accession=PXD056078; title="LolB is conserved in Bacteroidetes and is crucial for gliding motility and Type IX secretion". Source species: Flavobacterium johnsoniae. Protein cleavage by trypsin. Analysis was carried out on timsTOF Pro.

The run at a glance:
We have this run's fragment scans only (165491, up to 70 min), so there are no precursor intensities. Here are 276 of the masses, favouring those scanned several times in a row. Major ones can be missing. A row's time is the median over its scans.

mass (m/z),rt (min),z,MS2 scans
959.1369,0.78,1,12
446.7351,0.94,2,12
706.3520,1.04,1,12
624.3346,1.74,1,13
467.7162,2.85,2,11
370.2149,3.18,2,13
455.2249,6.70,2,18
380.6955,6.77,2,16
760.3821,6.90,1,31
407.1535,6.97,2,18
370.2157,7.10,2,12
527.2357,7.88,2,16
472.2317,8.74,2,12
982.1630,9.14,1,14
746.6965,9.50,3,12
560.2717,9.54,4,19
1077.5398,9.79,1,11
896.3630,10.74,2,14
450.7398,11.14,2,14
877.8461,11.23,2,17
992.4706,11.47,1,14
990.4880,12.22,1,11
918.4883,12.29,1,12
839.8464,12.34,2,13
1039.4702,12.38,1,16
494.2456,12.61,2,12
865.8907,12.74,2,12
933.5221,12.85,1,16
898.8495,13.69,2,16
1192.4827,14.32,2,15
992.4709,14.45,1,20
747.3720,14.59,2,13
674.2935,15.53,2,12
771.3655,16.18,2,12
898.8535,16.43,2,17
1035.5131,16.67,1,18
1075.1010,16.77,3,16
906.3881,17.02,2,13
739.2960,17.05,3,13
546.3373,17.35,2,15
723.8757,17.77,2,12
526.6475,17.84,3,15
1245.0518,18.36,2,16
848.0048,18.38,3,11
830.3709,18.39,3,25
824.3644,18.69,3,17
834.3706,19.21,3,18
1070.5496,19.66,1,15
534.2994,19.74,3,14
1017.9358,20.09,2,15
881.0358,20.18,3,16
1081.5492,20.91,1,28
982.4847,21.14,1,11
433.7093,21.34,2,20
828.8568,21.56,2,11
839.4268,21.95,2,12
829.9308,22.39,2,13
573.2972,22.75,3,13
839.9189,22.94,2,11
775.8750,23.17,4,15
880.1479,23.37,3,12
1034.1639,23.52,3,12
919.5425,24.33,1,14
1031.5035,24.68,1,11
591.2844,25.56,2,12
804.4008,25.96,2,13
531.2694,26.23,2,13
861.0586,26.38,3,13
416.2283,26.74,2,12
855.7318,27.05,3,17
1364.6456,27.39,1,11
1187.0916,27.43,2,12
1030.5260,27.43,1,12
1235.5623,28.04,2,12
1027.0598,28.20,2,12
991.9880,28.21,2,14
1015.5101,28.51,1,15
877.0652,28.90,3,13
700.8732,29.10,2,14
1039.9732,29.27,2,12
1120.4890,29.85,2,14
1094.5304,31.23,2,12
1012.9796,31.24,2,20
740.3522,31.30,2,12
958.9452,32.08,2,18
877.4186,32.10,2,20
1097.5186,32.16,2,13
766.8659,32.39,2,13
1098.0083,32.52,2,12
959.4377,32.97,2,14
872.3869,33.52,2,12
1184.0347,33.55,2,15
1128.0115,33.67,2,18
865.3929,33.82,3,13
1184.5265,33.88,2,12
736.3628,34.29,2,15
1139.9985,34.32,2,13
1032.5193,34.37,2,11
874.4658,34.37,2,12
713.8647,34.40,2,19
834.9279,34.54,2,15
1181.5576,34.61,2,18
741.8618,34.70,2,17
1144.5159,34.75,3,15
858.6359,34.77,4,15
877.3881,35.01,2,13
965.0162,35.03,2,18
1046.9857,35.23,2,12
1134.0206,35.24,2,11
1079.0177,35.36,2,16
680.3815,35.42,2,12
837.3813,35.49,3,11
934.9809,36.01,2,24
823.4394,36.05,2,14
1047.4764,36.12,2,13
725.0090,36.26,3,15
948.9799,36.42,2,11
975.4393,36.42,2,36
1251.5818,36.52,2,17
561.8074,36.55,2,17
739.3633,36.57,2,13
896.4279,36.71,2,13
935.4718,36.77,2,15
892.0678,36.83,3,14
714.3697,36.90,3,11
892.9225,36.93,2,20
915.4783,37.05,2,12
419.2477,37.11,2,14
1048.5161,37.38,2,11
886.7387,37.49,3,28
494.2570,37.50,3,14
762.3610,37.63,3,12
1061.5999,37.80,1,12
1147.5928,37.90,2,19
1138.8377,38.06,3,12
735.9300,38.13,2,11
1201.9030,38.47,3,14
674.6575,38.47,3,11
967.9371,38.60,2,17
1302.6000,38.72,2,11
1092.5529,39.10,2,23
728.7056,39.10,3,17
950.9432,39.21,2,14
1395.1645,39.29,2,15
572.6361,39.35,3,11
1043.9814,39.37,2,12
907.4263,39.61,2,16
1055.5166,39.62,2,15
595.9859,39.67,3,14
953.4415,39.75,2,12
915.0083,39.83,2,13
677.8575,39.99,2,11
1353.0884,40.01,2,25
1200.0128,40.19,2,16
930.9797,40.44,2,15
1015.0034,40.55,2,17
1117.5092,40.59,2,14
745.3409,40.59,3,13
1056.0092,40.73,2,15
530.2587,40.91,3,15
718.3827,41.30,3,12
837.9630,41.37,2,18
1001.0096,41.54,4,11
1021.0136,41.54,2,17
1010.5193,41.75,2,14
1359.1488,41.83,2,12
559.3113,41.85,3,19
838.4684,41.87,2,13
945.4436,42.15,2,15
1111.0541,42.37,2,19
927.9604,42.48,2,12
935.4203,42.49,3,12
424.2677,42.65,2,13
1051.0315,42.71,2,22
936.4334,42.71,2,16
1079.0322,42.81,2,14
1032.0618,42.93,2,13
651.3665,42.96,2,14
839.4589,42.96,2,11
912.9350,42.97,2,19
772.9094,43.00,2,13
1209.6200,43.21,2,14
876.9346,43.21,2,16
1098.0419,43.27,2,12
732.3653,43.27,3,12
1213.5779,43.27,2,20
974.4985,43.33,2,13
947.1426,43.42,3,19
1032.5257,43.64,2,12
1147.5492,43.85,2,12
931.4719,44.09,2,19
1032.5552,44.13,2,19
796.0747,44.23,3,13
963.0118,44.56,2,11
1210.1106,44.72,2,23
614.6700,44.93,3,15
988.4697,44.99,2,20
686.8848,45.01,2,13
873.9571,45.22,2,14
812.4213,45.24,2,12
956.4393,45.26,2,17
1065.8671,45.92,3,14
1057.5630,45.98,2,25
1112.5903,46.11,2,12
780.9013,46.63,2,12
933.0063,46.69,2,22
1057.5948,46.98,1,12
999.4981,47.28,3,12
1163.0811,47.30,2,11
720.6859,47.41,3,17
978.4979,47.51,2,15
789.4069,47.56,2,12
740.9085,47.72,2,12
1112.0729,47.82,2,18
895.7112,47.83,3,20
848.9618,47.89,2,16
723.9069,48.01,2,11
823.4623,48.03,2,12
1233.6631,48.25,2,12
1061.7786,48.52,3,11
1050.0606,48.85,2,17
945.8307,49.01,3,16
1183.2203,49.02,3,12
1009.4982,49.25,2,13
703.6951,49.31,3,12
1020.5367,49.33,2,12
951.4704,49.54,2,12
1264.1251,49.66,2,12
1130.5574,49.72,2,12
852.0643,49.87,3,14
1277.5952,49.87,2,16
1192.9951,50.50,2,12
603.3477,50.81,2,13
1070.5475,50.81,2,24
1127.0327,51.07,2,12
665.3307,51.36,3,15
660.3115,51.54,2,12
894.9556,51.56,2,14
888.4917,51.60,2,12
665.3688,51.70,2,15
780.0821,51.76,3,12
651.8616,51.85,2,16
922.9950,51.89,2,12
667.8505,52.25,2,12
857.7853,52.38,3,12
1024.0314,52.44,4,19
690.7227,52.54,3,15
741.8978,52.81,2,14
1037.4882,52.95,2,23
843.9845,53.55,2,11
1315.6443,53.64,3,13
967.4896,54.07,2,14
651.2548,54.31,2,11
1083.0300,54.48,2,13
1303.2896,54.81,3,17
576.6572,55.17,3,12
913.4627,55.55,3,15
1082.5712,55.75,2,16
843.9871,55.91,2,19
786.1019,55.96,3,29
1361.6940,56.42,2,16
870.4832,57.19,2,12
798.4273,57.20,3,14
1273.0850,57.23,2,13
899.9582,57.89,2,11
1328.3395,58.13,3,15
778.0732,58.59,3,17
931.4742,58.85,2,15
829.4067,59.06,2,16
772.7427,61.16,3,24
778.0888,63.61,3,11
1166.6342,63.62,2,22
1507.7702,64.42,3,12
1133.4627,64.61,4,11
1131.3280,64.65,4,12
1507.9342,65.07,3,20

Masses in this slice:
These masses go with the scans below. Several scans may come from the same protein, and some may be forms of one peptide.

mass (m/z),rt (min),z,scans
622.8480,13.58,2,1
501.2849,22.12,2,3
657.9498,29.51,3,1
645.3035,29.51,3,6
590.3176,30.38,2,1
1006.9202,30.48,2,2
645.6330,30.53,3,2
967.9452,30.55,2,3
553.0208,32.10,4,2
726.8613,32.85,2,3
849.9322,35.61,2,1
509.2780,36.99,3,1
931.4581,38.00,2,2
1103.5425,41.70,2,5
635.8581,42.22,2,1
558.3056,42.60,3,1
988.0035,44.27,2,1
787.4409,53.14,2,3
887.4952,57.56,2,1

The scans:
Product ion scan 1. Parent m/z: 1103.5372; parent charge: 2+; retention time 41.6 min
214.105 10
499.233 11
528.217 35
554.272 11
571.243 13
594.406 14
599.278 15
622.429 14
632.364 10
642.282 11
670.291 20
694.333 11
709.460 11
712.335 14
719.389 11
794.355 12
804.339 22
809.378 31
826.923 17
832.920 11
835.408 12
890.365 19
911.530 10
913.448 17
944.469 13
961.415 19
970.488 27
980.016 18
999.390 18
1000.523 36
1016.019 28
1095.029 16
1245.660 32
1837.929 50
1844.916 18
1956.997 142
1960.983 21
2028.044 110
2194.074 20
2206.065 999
Top hit: VKPVVVSMGNYAASGGYYIAC(+57.02)
ID confidence: 0.90
What each peak is:
890.365,y8
961.415,y9
622.429,b6
709.460,b7
1245.660,b12
1956.997,b19
2028.044,b20
913.448,b18-18^2
970.488,b19-17^2
1095.029,p-17^2
2206.065,p

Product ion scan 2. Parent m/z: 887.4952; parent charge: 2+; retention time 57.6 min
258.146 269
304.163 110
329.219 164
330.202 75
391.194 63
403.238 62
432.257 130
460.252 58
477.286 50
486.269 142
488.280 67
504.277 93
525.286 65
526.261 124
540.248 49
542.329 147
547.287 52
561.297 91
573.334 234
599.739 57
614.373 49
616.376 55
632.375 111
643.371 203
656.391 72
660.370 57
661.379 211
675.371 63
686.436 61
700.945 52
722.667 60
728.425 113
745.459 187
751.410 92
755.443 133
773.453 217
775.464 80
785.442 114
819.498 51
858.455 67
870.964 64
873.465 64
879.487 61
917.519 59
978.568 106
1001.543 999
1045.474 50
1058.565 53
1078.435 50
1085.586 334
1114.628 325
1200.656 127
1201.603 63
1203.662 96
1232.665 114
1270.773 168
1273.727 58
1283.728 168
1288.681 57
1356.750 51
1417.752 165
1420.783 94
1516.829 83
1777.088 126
Top hit: SIGVFGVLPNFTPLANK
ID confidence: 0.90
What each peak is:
542.329,y5
643.371,y6
1001.543,y9
1114.628,y10
1516.829,y14
258.146,b3
504.277,b5
561.297,b6
660.370,b7
773.453,b8
1232.665,b12
486.269,b5-18
755.443,b8-18
632.375,a7
745.459,a8
304.163,int(GVF)

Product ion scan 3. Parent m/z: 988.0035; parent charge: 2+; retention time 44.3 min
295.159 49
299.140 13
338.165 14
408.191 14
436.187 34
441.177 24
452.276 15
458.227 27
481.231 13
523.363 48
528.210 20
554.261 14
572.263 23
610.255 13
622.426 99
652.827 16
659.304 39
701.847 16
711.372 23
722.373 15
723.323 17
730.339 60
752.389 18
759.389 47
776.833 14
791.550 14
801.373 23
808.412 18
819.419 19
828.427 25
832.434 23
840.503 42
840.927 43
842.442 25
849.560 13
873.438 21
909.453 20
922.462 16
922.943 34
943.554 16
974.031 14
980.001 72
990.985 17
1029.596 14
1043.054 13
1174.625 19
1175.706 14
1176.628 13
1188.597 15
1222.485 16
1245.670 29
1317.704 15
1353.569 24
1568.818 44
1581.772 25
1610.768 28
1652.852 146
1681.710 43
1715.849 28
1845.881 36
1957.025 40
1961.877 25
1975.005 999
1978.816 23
Against scan 1, the neutral mass is about 231.07 Da lighter. The peaks in common include scan 1's b6 and b12. Shifted by that mass: scan 1's y8 to 659.304 (y6 here), y9 to 730.339 (y7 here).
Top hit: VKPVVVSMGNYAASGGYYI
ID confidence: 0.99
What each peak is:
458.227,y3
572.263,y5
659.304,y6
730.339,y7
801.373,y8
1353.569,y13
523.363,b5
622.426,b6
840.503,b8
1174.625,b11
1245.670,b12
759.389,b16^2
840.927,b17^2
922.462,b18^2
722.373,b15-17^2
1975.005,p
441.177,int(GGYY)

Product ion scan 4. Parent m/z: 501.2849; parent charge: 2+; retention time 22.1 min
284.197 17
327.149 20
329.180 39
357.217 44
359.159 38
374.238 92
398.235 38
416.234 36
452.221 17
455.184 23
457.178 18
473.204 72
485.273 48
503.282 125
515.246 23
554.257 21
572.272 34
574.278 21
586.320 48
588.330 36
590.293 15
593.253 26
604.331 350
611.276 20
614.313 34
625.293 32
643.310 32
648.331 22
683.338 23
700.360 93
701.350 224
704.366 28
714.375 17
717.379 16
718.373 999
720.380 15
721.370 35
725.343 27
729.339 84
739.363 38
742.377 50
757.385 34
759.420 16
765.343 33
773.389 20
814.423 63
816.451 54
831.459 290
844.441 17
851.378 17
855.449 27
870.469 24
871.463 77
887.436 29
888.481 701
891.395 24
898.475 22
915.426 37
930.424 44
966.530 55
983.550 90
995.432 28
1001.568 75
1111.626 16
Top hit: LGINTEQVK
ID confidence: 0.99
What each peak is:
374.238,y3
503.282,y4
604.331,y5
718.373,y6
831.459,y7
416.234,y7^2
888.481,y8
284.197,b3
398.235,b4
855.449,b8
357.217,y3-17
485.273,y4-18
586.320,y5-18
700.360,y6-18
701.350,y6-17
814.423,y7-17
870.469,y8-18
871.463,y8-17
739.363,b7-17
1001.568,p
329.180,int(INT)
359.159,int(TEQ)

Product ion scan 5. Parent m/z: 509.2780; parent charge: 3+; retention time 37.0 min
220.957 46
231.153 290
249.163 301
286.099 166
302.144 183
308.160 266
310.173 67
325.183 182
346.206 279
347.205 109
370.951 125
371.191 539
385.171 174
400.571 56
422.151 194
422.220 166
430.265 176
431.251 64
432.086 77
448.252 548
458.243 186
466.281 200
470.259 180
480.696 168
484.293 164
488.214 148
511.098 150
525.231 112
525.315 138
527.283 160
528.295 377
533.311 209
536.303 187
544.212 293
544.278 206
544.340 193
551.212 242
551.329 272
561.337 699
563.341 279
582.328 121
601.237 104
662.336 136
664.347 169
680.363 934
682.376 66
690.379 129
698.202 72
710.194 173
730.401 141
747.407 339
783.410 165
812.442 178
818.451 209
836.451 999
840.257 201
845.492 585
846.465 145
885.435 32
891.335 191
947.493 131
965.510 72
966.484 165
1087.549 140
Top hit: KAFTLEGVEQIYK
ID confidence: 0.99
What each peak is:
310.173,y2
551.329,y4
680.363,y5
836.451,y7
965.510,y8
347.205,b3
448.252,b4
561.337,b5
690.379,b6
747.407,b7
846.465,b8
818.451,y7-18
947.493,y8-18
371.191,int(EQI)
470.259,int(VEQI)

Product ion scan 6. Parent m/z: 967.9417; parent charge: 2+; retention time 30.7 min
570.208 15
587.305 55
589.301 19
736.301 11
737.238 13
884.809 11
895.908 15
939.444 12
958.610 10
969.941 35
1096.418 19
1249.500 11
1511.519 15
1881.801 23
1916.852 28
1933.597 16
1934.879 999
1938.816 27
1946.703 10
Top hit: THEN(+0.98)SANYSPFVPVDEK
ID confidence: 0.45
Alternative assignments: THENSAN(+0.98)YSPFVPVDEK (0.05)
These differ only in where the modification sits.
What each peak is (top candidate):
587.305,y5
570.208,b5
1249.500,b11
1934.879,p

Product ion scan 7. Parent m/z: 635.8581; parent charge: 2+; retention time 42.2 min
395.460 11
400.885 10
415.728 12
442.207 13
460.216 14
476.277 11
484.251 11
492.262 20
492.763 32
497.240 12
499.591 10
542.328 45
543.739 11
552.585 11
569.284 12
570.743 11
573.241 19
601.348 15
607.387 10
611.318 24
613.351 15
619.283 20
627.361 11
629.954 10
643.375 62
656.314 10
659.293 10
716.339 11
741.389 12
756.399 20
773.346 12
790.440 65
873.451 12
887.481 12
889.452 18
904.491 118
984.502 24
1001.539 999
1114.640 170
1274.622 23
Compared with scan 2, the neutral mass is about 503.27 Da lighter. Shared peaks include scan 2's y5, y6, y9 and y10.
Top hit: GVLPNFTPLANK
ID confidence: 0.99
What each peak is:
542.328,y5
643.375,y6
790.440,y7
904.491,y8
1001.539,y9
1114.640,y10
984.502,y9-17
492.262,y9-18^2
492.763,y9-17^2
611.318,b6-17
460.216,int(PNFT)

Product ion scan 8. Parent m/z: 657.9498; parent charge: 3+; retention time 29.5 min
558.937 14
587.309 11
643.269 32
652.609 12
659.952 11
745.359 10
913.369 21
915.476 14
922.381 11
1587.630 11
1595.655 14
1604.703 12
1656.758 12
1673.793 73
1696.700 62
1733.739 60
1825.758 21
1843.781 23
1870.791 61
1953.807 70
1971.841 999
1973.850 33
Top hit: none found

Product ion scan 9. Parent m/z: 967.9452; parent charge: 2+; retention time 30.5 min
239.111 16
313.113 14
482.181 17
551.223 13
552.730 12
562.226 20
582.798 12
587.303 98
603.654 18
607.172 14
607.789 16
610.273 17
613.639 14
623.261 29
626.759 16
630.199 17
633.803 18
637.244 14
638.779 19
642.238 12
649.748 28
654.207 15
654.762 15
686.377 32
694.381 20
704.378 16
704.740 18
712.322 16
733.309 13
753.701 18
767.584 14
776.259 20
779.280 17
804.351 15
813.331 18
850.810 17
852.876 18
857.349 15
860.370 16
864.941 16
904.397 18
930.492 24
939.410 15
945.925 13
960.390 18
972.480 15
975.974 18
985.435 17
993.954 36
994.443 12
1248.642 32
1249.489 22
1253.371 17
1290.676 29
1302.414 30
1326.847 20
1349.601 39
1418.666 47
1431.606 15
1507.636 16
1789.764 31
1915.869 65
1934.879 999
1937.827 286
Top hit: no reliable match

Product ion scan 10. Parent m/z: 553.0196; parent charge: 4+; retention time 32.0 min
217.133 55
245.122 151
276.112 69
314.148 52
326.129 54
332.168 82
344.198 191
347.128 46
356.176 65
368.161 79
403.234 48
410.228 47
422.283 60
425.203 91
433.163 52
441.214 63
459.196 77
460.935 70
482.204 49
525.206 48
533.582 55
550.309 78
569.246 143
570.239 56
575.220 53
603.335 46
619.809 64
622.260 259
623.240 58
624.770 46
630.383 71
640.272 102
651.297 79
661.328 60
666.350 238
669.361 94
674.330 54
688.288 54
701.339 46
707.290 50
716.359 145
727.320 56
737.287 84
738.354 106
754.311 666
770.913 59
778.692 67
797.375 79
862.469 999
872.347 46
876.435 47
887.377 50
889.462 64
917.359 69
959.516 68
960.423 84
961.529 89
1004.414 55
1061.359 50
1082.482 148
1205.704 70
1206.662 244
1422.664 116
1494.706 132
Top hit: THENSANYSPFVPVDEKFK
ID confidence: 0.99
What each peak is:
422.283,y3
666.350,y5
862.469,y7
961.529,y8
603.335,y10^2
368.161,b3
482.204,b4
640.272,b6
754.311,b7
917.359,b8
459.196,b8^2
1004.414,b9
624.770,b11^2
276.112,b5-18^2
622.260,b6-18
623.240,b6-17
737.287,b7-17
344.198,int(PFV)

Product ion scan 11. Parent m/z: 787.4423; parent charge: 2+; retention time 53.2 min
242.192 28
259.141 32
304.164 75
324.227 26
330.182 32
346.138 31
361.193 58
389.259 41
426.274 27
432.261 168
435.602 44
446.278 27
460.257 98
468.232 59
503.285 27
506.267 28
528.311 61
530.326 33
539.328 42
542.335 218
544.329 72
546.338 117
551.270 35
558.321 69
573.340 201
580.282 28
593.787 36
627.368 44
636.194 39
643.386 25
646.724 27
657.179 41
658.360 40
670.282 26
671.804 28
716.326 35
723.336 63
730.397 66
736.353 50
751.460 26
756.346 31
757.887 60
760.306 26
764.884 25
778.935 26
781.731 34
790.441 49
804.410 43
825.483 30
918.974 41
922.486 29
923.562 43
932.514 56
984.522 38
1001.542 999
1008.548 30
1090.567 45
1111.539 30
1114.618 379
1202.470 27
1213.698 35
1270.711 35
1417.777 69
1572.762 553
Compared with scan 2, this peptide measures about 200.11 Da lighter. Shared peaks include scan 2's y5, y6, y9 and y10. Shifted by that mass: scan 2's b5 to 304.164 (b3 here), b6 to 361.193 (b4 here), b7 to 460.257 (b5 here), b8 to 573.340 (b6 here).
Top hit: GVFGVLPNFTPLANK
ID confidence: 0.99
What each peak is:
542.335,y5
643.386,y6
790.441,y7
1001.542,y9
1114.618,y10
1213.698,y11
1270.711,y12
1417.777,y13
304.164,b3
361.193,b4
460.257,b5
573.340,b6
984.522,y9-17
432.261,a5
778.935,p-17^2

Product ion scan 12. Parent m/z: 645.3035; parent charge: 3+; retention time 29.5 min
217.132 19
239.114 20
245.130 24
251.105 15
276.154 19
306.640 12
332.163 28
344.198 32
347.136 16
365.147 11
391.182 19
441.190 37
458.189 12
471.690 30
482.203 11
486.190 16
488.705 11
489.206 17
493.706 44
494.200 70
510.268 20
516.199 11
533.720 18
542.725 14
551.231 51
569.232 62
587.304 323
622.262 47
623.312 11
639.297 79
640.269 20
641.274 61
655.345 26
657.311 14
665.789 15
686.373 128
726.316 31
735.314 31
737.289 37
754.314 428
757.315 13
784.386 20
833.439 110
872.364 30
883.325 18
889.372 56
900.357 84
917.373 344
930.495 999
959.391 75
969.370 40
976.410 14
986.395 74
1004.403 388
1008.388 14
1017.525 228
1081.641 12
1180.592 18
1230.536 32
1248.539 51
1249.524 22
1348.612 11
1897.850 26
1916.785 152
Against scan 10, this peptide measures about 275.16 Da lighter. The peaks in common include scan 10's b4, b6, b7, b8 and b9. Moved by the same mass: that scan's y5 to 391.182 (y3 here), y7 to 587.304 (y5 here), y8 to 686.373 (y6 here).
Top hit: THENSANYSPFVPVDEK
ID confidence: 0.99
What each peak is:
276.154,y2
391.182,y3
587.304,y5
686.373,y6
833.439,y7
930.495,y8
1017.525,y9
1180.592,y10
239.114,b2
482.203,b4
569.232,b5
640.269,b6
754.314,b7
917.373,b8
1004.403,b9
551.231,b10^2
1248.539,b11
622.262,b6-18
737.289,b7-17
900.357,b8-17
986.395,b9-18
493.706,b9-18^2
494.200,b9-17^2
542.725,b10-17^2
1230.536,b11-18
665.789,b12-17^2
726.316,a7
976.410,a9
639.297,p-18^3
217.132,int(PF-28)
245.130,int(PF)
251.105,int(YS)
332.163,int(SPF)
344.198,int(PFV)
347.136,int(NYS-18)
365.147,int(NYS)
655.345,int(PFVPVD)

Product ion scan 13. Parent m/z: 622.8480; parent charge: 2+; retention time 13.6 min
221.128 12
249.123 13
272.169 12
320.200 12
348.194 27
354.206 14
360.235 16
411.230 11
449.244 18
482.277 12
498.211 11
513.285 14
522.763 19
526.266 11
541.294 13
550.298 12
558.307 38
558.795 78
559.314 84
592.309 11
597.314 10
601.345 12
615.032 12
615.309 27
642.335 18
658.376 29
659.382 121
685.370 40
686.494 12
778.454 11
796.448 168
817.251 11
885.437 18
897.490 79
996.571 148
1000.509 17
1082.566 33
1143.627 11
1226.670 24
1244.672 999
Top hit: TFVTHVAEGRK
ID confidence: 0.90
What each peak is:
360.235,y3
659.382,y6
796.448,y7
897.490,y8
996.571,y9
1143.627,y10
249.123,b2
348.194,b3
449.244,b4
685.370,b6
885.437,b8
221.128,a2
320.200,a3
1244.672,p

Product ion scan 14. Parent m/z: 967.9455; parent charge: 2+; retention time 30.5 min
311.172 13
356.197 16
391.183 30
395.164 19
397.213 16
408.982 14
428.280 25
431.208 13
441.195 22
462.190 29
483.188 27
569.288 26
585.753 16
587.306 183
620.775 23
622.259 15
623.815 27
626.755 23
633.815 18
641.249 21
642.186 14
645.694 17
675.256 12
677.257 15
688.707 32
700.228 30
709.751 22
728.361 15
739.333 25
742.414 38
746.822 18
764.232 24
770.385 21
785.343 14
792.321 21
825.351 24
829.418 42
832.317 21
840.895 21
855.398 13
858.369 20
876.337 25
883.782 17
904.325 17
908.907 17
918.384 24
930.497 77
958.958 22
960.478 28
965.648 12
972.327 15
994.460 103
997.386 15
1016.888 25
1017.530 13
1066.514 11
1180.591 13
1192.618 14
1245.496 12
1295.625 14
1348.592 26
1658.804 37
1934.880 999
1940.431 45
Top hit: THENSAN(+0.98)YSPFVPVDEK
ID confidence: 0.45
Alternative assignments: THEN(+0.98)SANYSPFVPVDEK (0.40)
These differ only in where the modification sits.
What each peak is (top candidate):
391.183,y3
587.306,y5
930.497,y8
1017.530,y9
1180.591,y10
1295.625,y11
1348.592,b12
569.288,y5-18
908.907,y16-17^2
622.259,b6-18
1934.880,p

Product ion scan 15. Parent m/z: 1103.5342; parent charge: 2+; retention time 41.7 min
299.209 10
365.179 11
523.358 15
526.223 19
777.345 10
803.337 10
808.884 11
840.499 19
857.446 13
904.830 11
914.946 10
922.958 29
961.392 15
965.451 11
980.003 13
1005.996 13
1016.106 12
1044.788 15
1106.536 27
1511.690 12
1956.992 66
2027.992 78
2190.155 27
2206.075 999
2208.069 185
Compared with scan 3, this peptide measures about 231.06 Da heavier. The peaks in common include scan 3's b5 and b8. Shifted by that mass: scan 3's y5 to 803.337 (y7 here), y7 to 961.392 (y9 here).
Top hit: VKPVVVSMGNYAASGGYYIAC(+57.02)
ID confidence: 0.90
What each peak is:
526.223,y4
803.337,y7
961.392,y9
523.358,b5
840.499,b8
1956.992,b19
2027.992,b20
1005.996,b20-17^2

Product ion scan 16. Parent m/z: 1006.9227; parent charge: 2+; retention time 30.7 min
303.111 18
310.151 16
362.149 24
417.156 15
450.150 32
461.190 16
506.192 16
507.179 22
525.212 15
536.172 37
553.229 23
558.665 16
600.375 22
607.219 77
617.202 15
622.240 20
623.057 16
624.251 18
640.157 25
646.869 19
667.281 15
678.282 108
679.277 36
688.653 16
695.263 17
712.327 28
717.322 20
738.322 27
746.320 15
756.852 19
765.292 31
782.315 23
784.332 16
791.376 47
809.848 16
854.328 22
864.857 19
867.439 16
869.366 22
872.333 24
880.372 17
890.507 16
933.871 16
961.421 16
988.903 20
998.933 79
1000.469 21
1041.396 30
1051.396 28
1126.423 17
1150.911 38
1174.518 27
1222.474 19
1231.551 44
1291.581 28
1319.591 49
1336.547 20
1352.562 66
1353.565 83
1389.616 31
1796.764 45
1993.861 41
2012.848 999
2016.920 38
Top hit: SMGNYAASGGYYIAC(+57.02)NADK
ID confidence: 0.85
What each peak is:
678.282,y6
791.376,y7
1174.518,y10
1231.551,y11
1389.616,y13
869.366,y16^2
624.251,b6
782.315,b8
1222.474,b12
536.172,b5-17
607.219,b6-17
765.292,b8-17
1041.396,b11-18
2012.848,p

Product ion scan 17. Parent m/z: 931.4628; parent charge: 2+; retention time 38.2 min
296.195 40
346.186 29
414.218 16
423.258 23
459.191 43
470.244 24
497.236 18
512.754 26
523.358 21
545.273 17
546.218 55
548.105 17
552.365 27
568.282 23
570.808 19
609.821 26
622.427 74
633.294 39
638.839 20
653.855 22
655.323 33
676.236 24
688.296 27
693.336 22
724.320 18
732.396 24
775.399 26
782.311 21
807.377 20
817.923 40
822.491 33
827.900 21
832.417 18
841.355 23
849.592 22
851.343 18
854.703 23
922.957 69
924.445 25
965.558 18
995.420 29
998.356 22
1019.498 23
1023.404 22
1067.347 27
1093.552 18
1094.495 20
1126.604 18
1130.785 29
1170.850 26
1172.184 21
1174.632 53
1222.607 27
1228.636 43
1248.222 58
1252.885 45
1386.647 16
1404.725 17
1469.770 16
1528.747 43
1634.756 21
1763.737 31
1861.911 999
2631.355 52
Compared with scan 3, the neutral mass is about 113.08 Da lighter. Shared peaks include scan 3's b5, b6 and b11. Shifted by that mass: scan 3's y5 to 459.191 (y4 here), y6 to 546.218 (y5 here), y8 to 688.296 (y7 here).
Top hit: VKPVVVSMGNYAASGGYY
ID confidence: 0.90
What each peak is:
459.191,y4
546.218,y5
688.296,y7
851.343,y8
1634.756,y16
523.358,b5
622.427,b6
1174.632,b11
822.491,b8-18
1228.636,b12-17
832.417,b17-17^2
922.957,p-17^2
1861.911,p

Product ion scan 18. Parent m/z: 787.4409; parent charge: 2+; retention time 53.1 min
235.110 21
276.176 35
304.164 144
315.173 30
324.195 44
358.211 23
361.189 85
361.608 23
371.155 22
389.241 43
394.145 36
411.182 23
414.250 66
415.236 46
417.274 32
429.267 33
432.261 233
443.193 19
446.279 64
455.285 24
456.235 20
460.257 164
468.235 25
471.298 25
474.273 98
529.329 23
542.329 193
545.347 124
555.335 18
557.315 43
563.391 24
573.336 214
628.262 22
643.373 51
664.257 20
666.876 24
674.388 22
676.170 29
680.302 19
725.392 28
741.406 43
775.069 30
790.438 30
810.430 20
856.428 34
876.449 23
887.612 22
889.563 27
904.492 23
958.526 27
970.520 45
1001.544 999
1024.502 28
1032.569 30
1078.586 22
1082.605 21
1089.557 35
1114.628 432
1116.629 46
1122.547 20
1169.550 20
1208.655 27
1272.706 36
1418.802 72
Same precursor as scan 11 and at about the same time. The peaks in common include that scan's b4, b5, b6, y5, y6, y7, y9 and y10.
Top hit: GVFGVLPNFTPLANK
ID confidence: 0.99
What each peak is:
542.329,y5
643.373,y6
790.438,y7
904.492,y8
1001.544,y9
1114.628,y10
304.164,b3
361.189,b4
460.257,b5
573.336,b6
1032.569,b10
555.335,b6-18
276.176,a3
432.261,a5
545.347,a6

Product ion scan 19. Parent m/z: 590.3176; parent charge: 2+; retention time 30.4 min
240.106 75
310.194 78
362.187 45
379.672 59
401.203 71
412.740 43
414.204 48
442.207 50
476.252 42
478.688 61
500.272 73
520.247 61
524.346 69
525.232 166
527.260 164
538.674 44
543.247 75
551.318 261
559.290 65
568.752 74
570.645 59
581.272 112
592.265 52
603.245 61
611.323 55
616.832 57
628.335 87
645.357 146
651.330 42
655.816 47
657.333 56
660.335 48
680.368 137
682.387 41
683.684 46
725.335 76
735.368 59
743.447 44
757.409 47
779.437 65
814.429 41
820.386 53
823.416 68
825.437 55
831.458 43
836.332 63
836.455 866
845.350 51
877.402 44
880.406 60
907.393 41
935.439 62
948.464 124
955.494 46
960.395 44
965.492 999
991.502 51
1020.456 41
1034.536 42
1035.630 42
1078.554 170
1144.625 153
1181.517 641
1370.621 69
Compared with scan 5, the neutral mass is about 346.19 Da lighter. Shared peaks include that scan's y4, y5, y7 and y8. Moved by the same mass: scan 5's b8 to 500.272 (b5 here).
Top hit: TLEGVEQIYK
ID confidence: 0.99
What each peak is:
551.318,y4
680.368,y5
779.437,y6
836.455,y7
965.492,y8
401.203,b4
500.272,b5
948.464,y8-17

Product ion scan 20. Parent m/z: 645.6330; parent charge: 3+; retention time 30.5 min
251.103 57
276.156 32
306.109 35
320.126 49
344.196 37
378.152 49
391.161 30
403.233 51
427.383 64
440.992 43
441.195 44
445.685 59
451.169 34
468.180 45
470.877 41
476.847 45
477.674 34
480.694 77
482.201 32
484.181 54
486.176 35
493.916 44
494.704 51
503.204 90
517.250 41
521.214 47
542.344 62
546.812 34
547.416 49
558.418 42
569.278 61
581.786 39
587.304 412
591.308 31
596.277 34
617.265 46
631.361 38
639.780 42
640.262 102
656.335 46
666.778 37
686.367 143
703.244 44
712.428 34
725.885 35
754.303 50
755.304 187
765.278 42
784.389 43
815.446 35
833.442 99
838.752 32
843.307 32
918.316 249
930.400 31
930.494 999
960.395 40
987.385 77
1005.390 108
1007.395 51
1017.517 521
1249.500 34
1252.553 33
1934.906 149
Relative to scan 12, the neutral mass is about 0.99 Da heavier. Recurring here: scan 12's b4, b6, y2, y5, y6, y7, y8 and y9. Shifted by that mass: scan 12's b7 to 755.304, b9 to 1005.390, b11 to 1249.500.
Top hit: THENSAN(+0.98)YSPFVPVDEK
ID confidence: 0.98
What each peak is:
276.156,y2
587.304,y5
686.367,y6
833.442,y7
930.494,y8
1017.517,y9
482.201,b4
640.262,b6
755.304,b7
378.152,b7^2
1005.390,b9
503.204,b9^2
1249.500,b11
581.786,y10-18^2
451.169,b8-17^2
987.385,b9-18
251.103,int(YS)
344.196,int(PFV)
441.195,int(PVDE)

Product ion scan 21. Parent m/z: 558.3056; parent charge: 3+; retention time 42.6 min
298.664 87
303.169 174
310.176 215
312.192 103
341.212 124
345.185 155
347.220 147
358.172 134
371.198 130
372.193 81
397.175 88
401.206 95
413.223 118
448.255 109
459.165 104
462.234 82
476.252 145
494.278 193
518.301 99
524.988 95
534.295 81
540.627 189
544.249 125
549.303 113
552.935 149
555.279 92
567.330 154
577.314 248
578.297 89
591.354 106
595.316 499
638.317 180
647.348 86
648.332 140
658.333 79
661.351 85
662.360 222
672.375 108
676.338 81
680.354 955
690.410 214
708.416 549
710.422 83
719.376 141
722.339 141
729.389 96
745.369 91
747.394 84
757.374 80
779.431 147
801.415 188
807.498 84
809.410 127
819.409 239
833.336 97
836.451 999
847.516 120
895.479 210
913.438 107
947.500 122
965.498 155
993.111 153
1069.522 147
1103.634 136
Against scan 5, this peptide measures about 147.08 Da heavier. Recurring here: that scan's y2, y5, y7 and y8. Shifted by that mass: that scan's b3 to 494.278 (b4 here), b5 to 708.416 (b6 here).
Top hit: FKAFTLEGVEQIYK
ID confidence: 0.99
What each peak is:
310.176,y2
680.354,y5
779.431,y6
836.451,y7
965.498,y8
494.278,b4
595.316,b5
708.416,b6
534.295,y4-17
662.360,y5-18
819.409,y7-17
947.500,y8-18
577.314,b5-18
578.297,b5-17
690.410,b6-18
567.330,a5
401.206,int(TLEG)
448.255,int(KAFT)

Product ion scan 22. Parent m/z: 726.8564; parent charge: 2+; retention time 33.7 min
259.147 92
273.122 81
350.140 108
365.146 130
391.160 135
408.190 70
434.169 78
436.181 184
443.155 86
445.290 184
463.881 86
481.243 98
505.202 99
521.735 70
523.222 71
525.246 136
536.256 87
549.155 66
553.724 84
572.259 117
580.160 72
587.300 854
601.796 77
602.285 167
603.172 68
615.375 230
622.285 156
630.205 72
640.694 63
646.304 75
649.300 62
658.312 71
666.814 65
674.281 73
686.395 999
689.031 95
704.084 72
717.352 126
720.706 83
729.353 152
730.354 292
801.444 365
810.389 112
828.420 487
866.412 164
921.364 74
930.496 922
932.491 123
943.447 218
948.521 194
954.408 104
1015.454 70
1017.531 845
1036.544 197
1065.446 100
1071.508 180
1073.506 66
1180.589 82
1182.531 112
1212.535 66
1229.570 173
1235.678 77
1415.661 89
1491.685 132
Compared with scan 12, this peptide measures about 481.19 Da lighter. Recurring here: scan 12's y5, y8, y9 and y10. Moved by the same mass: scan 12's b7 to 273.122 (b3 here), b8 to 436.181 (b4 here), b9 to 523.222 (b5 here).
Top hit: SANYSPFVPVDEK
ID confidence: 0.70
What each peak is:
587.300,y5
930.496,y8
1017.531,y9
1180.589,y10
273.122,b3
436.181,b4
523.222,b5
866.412,b8
505.202,b5-18
408.190,a4
365.146,int(NYS)

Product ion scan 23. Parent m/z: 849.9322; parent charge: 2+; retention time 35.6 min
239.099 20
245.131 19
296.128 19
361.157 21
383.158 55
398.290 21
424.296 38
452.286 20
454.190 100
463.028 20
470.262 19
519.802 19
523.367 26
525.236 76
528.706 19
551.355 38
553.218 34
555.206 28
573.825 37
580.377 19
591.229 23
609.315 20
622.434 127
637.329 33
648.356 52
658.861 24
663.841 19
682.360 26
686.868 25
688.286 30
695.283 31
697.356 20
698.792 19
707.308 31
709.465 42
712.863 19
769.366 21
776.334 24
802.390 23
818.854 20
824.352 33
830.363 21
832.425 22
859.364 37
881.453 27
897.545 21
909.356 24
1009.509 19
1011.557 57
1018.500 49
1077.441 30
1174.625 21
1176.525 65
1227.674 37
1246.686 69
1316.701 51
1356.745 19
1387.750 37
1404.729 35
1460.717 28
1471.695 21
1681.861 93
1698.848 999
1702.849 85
Against scan 17, this peptide measures about 163.06 Da lighter. The peaks in common include scan 17's b5, b6 and b11. Moved by the same mass: scan 17's y4 to 296.128 (y3 here), y5 to 383.158 (y4 here), y7 to 525.236 (y6 here), y8 to 688.286 (y7 here), y16 to 1471.695 (y15 here).
Top hit: VKPVVVSMGNYAASGGY
ID confidence: 0.99
What each peak is:
239.099,y2
296.128,y3
383.158,y4
454.190,y5
525.236,y6
688.286,y7
859.364,y9
1077.441,y11
1176.525,y12
1471.695,y15
424.296,b4
523.367,b5
622.434,b6
709.465,b7
897.545,b9
1011.557,b10
1174.625,b11
1316.701,b13
658.861,b13^2
1227.674,b12-18

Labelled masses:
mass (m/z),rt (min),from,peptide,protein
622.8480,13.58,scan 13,TFVTHVAEGRK,Protease-4 (A0A1M5G010)
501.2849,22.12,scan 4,LGINTEQVK,Protease-4 (A0A1M5G010)
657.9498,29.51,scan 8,no label,-
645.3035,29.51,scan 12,THENSANYSPFVPVDEK,Protease-4 (A0A1M5G010)
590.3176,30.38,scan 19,TLEGVEQIYK,Protease-4 (A0A1M5G010)
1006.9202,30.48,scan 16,SMGNYAASGGYYIAC(+57.02)NADK,Protease-4 (A0A1M5G010)
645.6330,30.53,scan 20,THENSAN(+0.98)YSPFVPVDEK,Protease-4 (A0A1M5G010)
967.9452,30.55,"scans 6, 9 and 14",THENSAN(+0.98)YSPFVPVDEK (site uncertain),Protease-4 (A0A1M5G010)
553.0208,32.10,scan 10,THENSANYSPFVPVDEKFK,Protease-4 (A0A1M5G010)
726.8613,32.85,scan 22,SANYSPFVPVDEK (uncertain),"Protease-4 (A0A1M5G010), if the peptide is right"
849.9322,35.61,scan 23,VKPVVVSMGNYAASGGY,Protease-4 (A0A1M5G010)
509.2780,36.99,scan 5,KAFTLEGVEQIYK,Protease-4 (A0A1M5G010)
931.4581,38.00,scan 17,VKPVVVSMGNYAASGGYY,Protease-4 (A0A1M5G010)
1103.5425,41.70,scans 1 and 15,VKPVVVSMGNYAASGGYYIAC(+57.02),Protease-4 (A0A1M5G010)
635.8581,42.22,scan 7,GVLPNFTPLANK,Protease-4 (A0A1M5G010)
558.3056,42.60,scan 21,FKAFTLEGVEQIYK,Protease-4 (A0A1M5G010)
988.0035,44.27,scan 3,VKPVVVSMGNYAASGGYYI,Protease-4 (A0A1M5G010)
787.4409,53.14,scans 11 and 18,GVFGVLPNFTPLANK,Protease-4 (A0A1M5G010)
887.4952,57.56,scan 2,SIGVFGVLPNFTPLANK,Protease-4 (A0A1M5G010)

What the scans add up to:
- Scans 1, 2, 3, 4, 5, 7, 10, 11, 12, 13, 14, 15, 16, 17, 18, 19, 20, 21 and 23: 15 peptides of Protease-4 (SAMN05444388_101194, A0A1M5G010). These scans cover residues 371-395 and 406-473 of its 585 residues. Scans 6 and 22 may belong here too.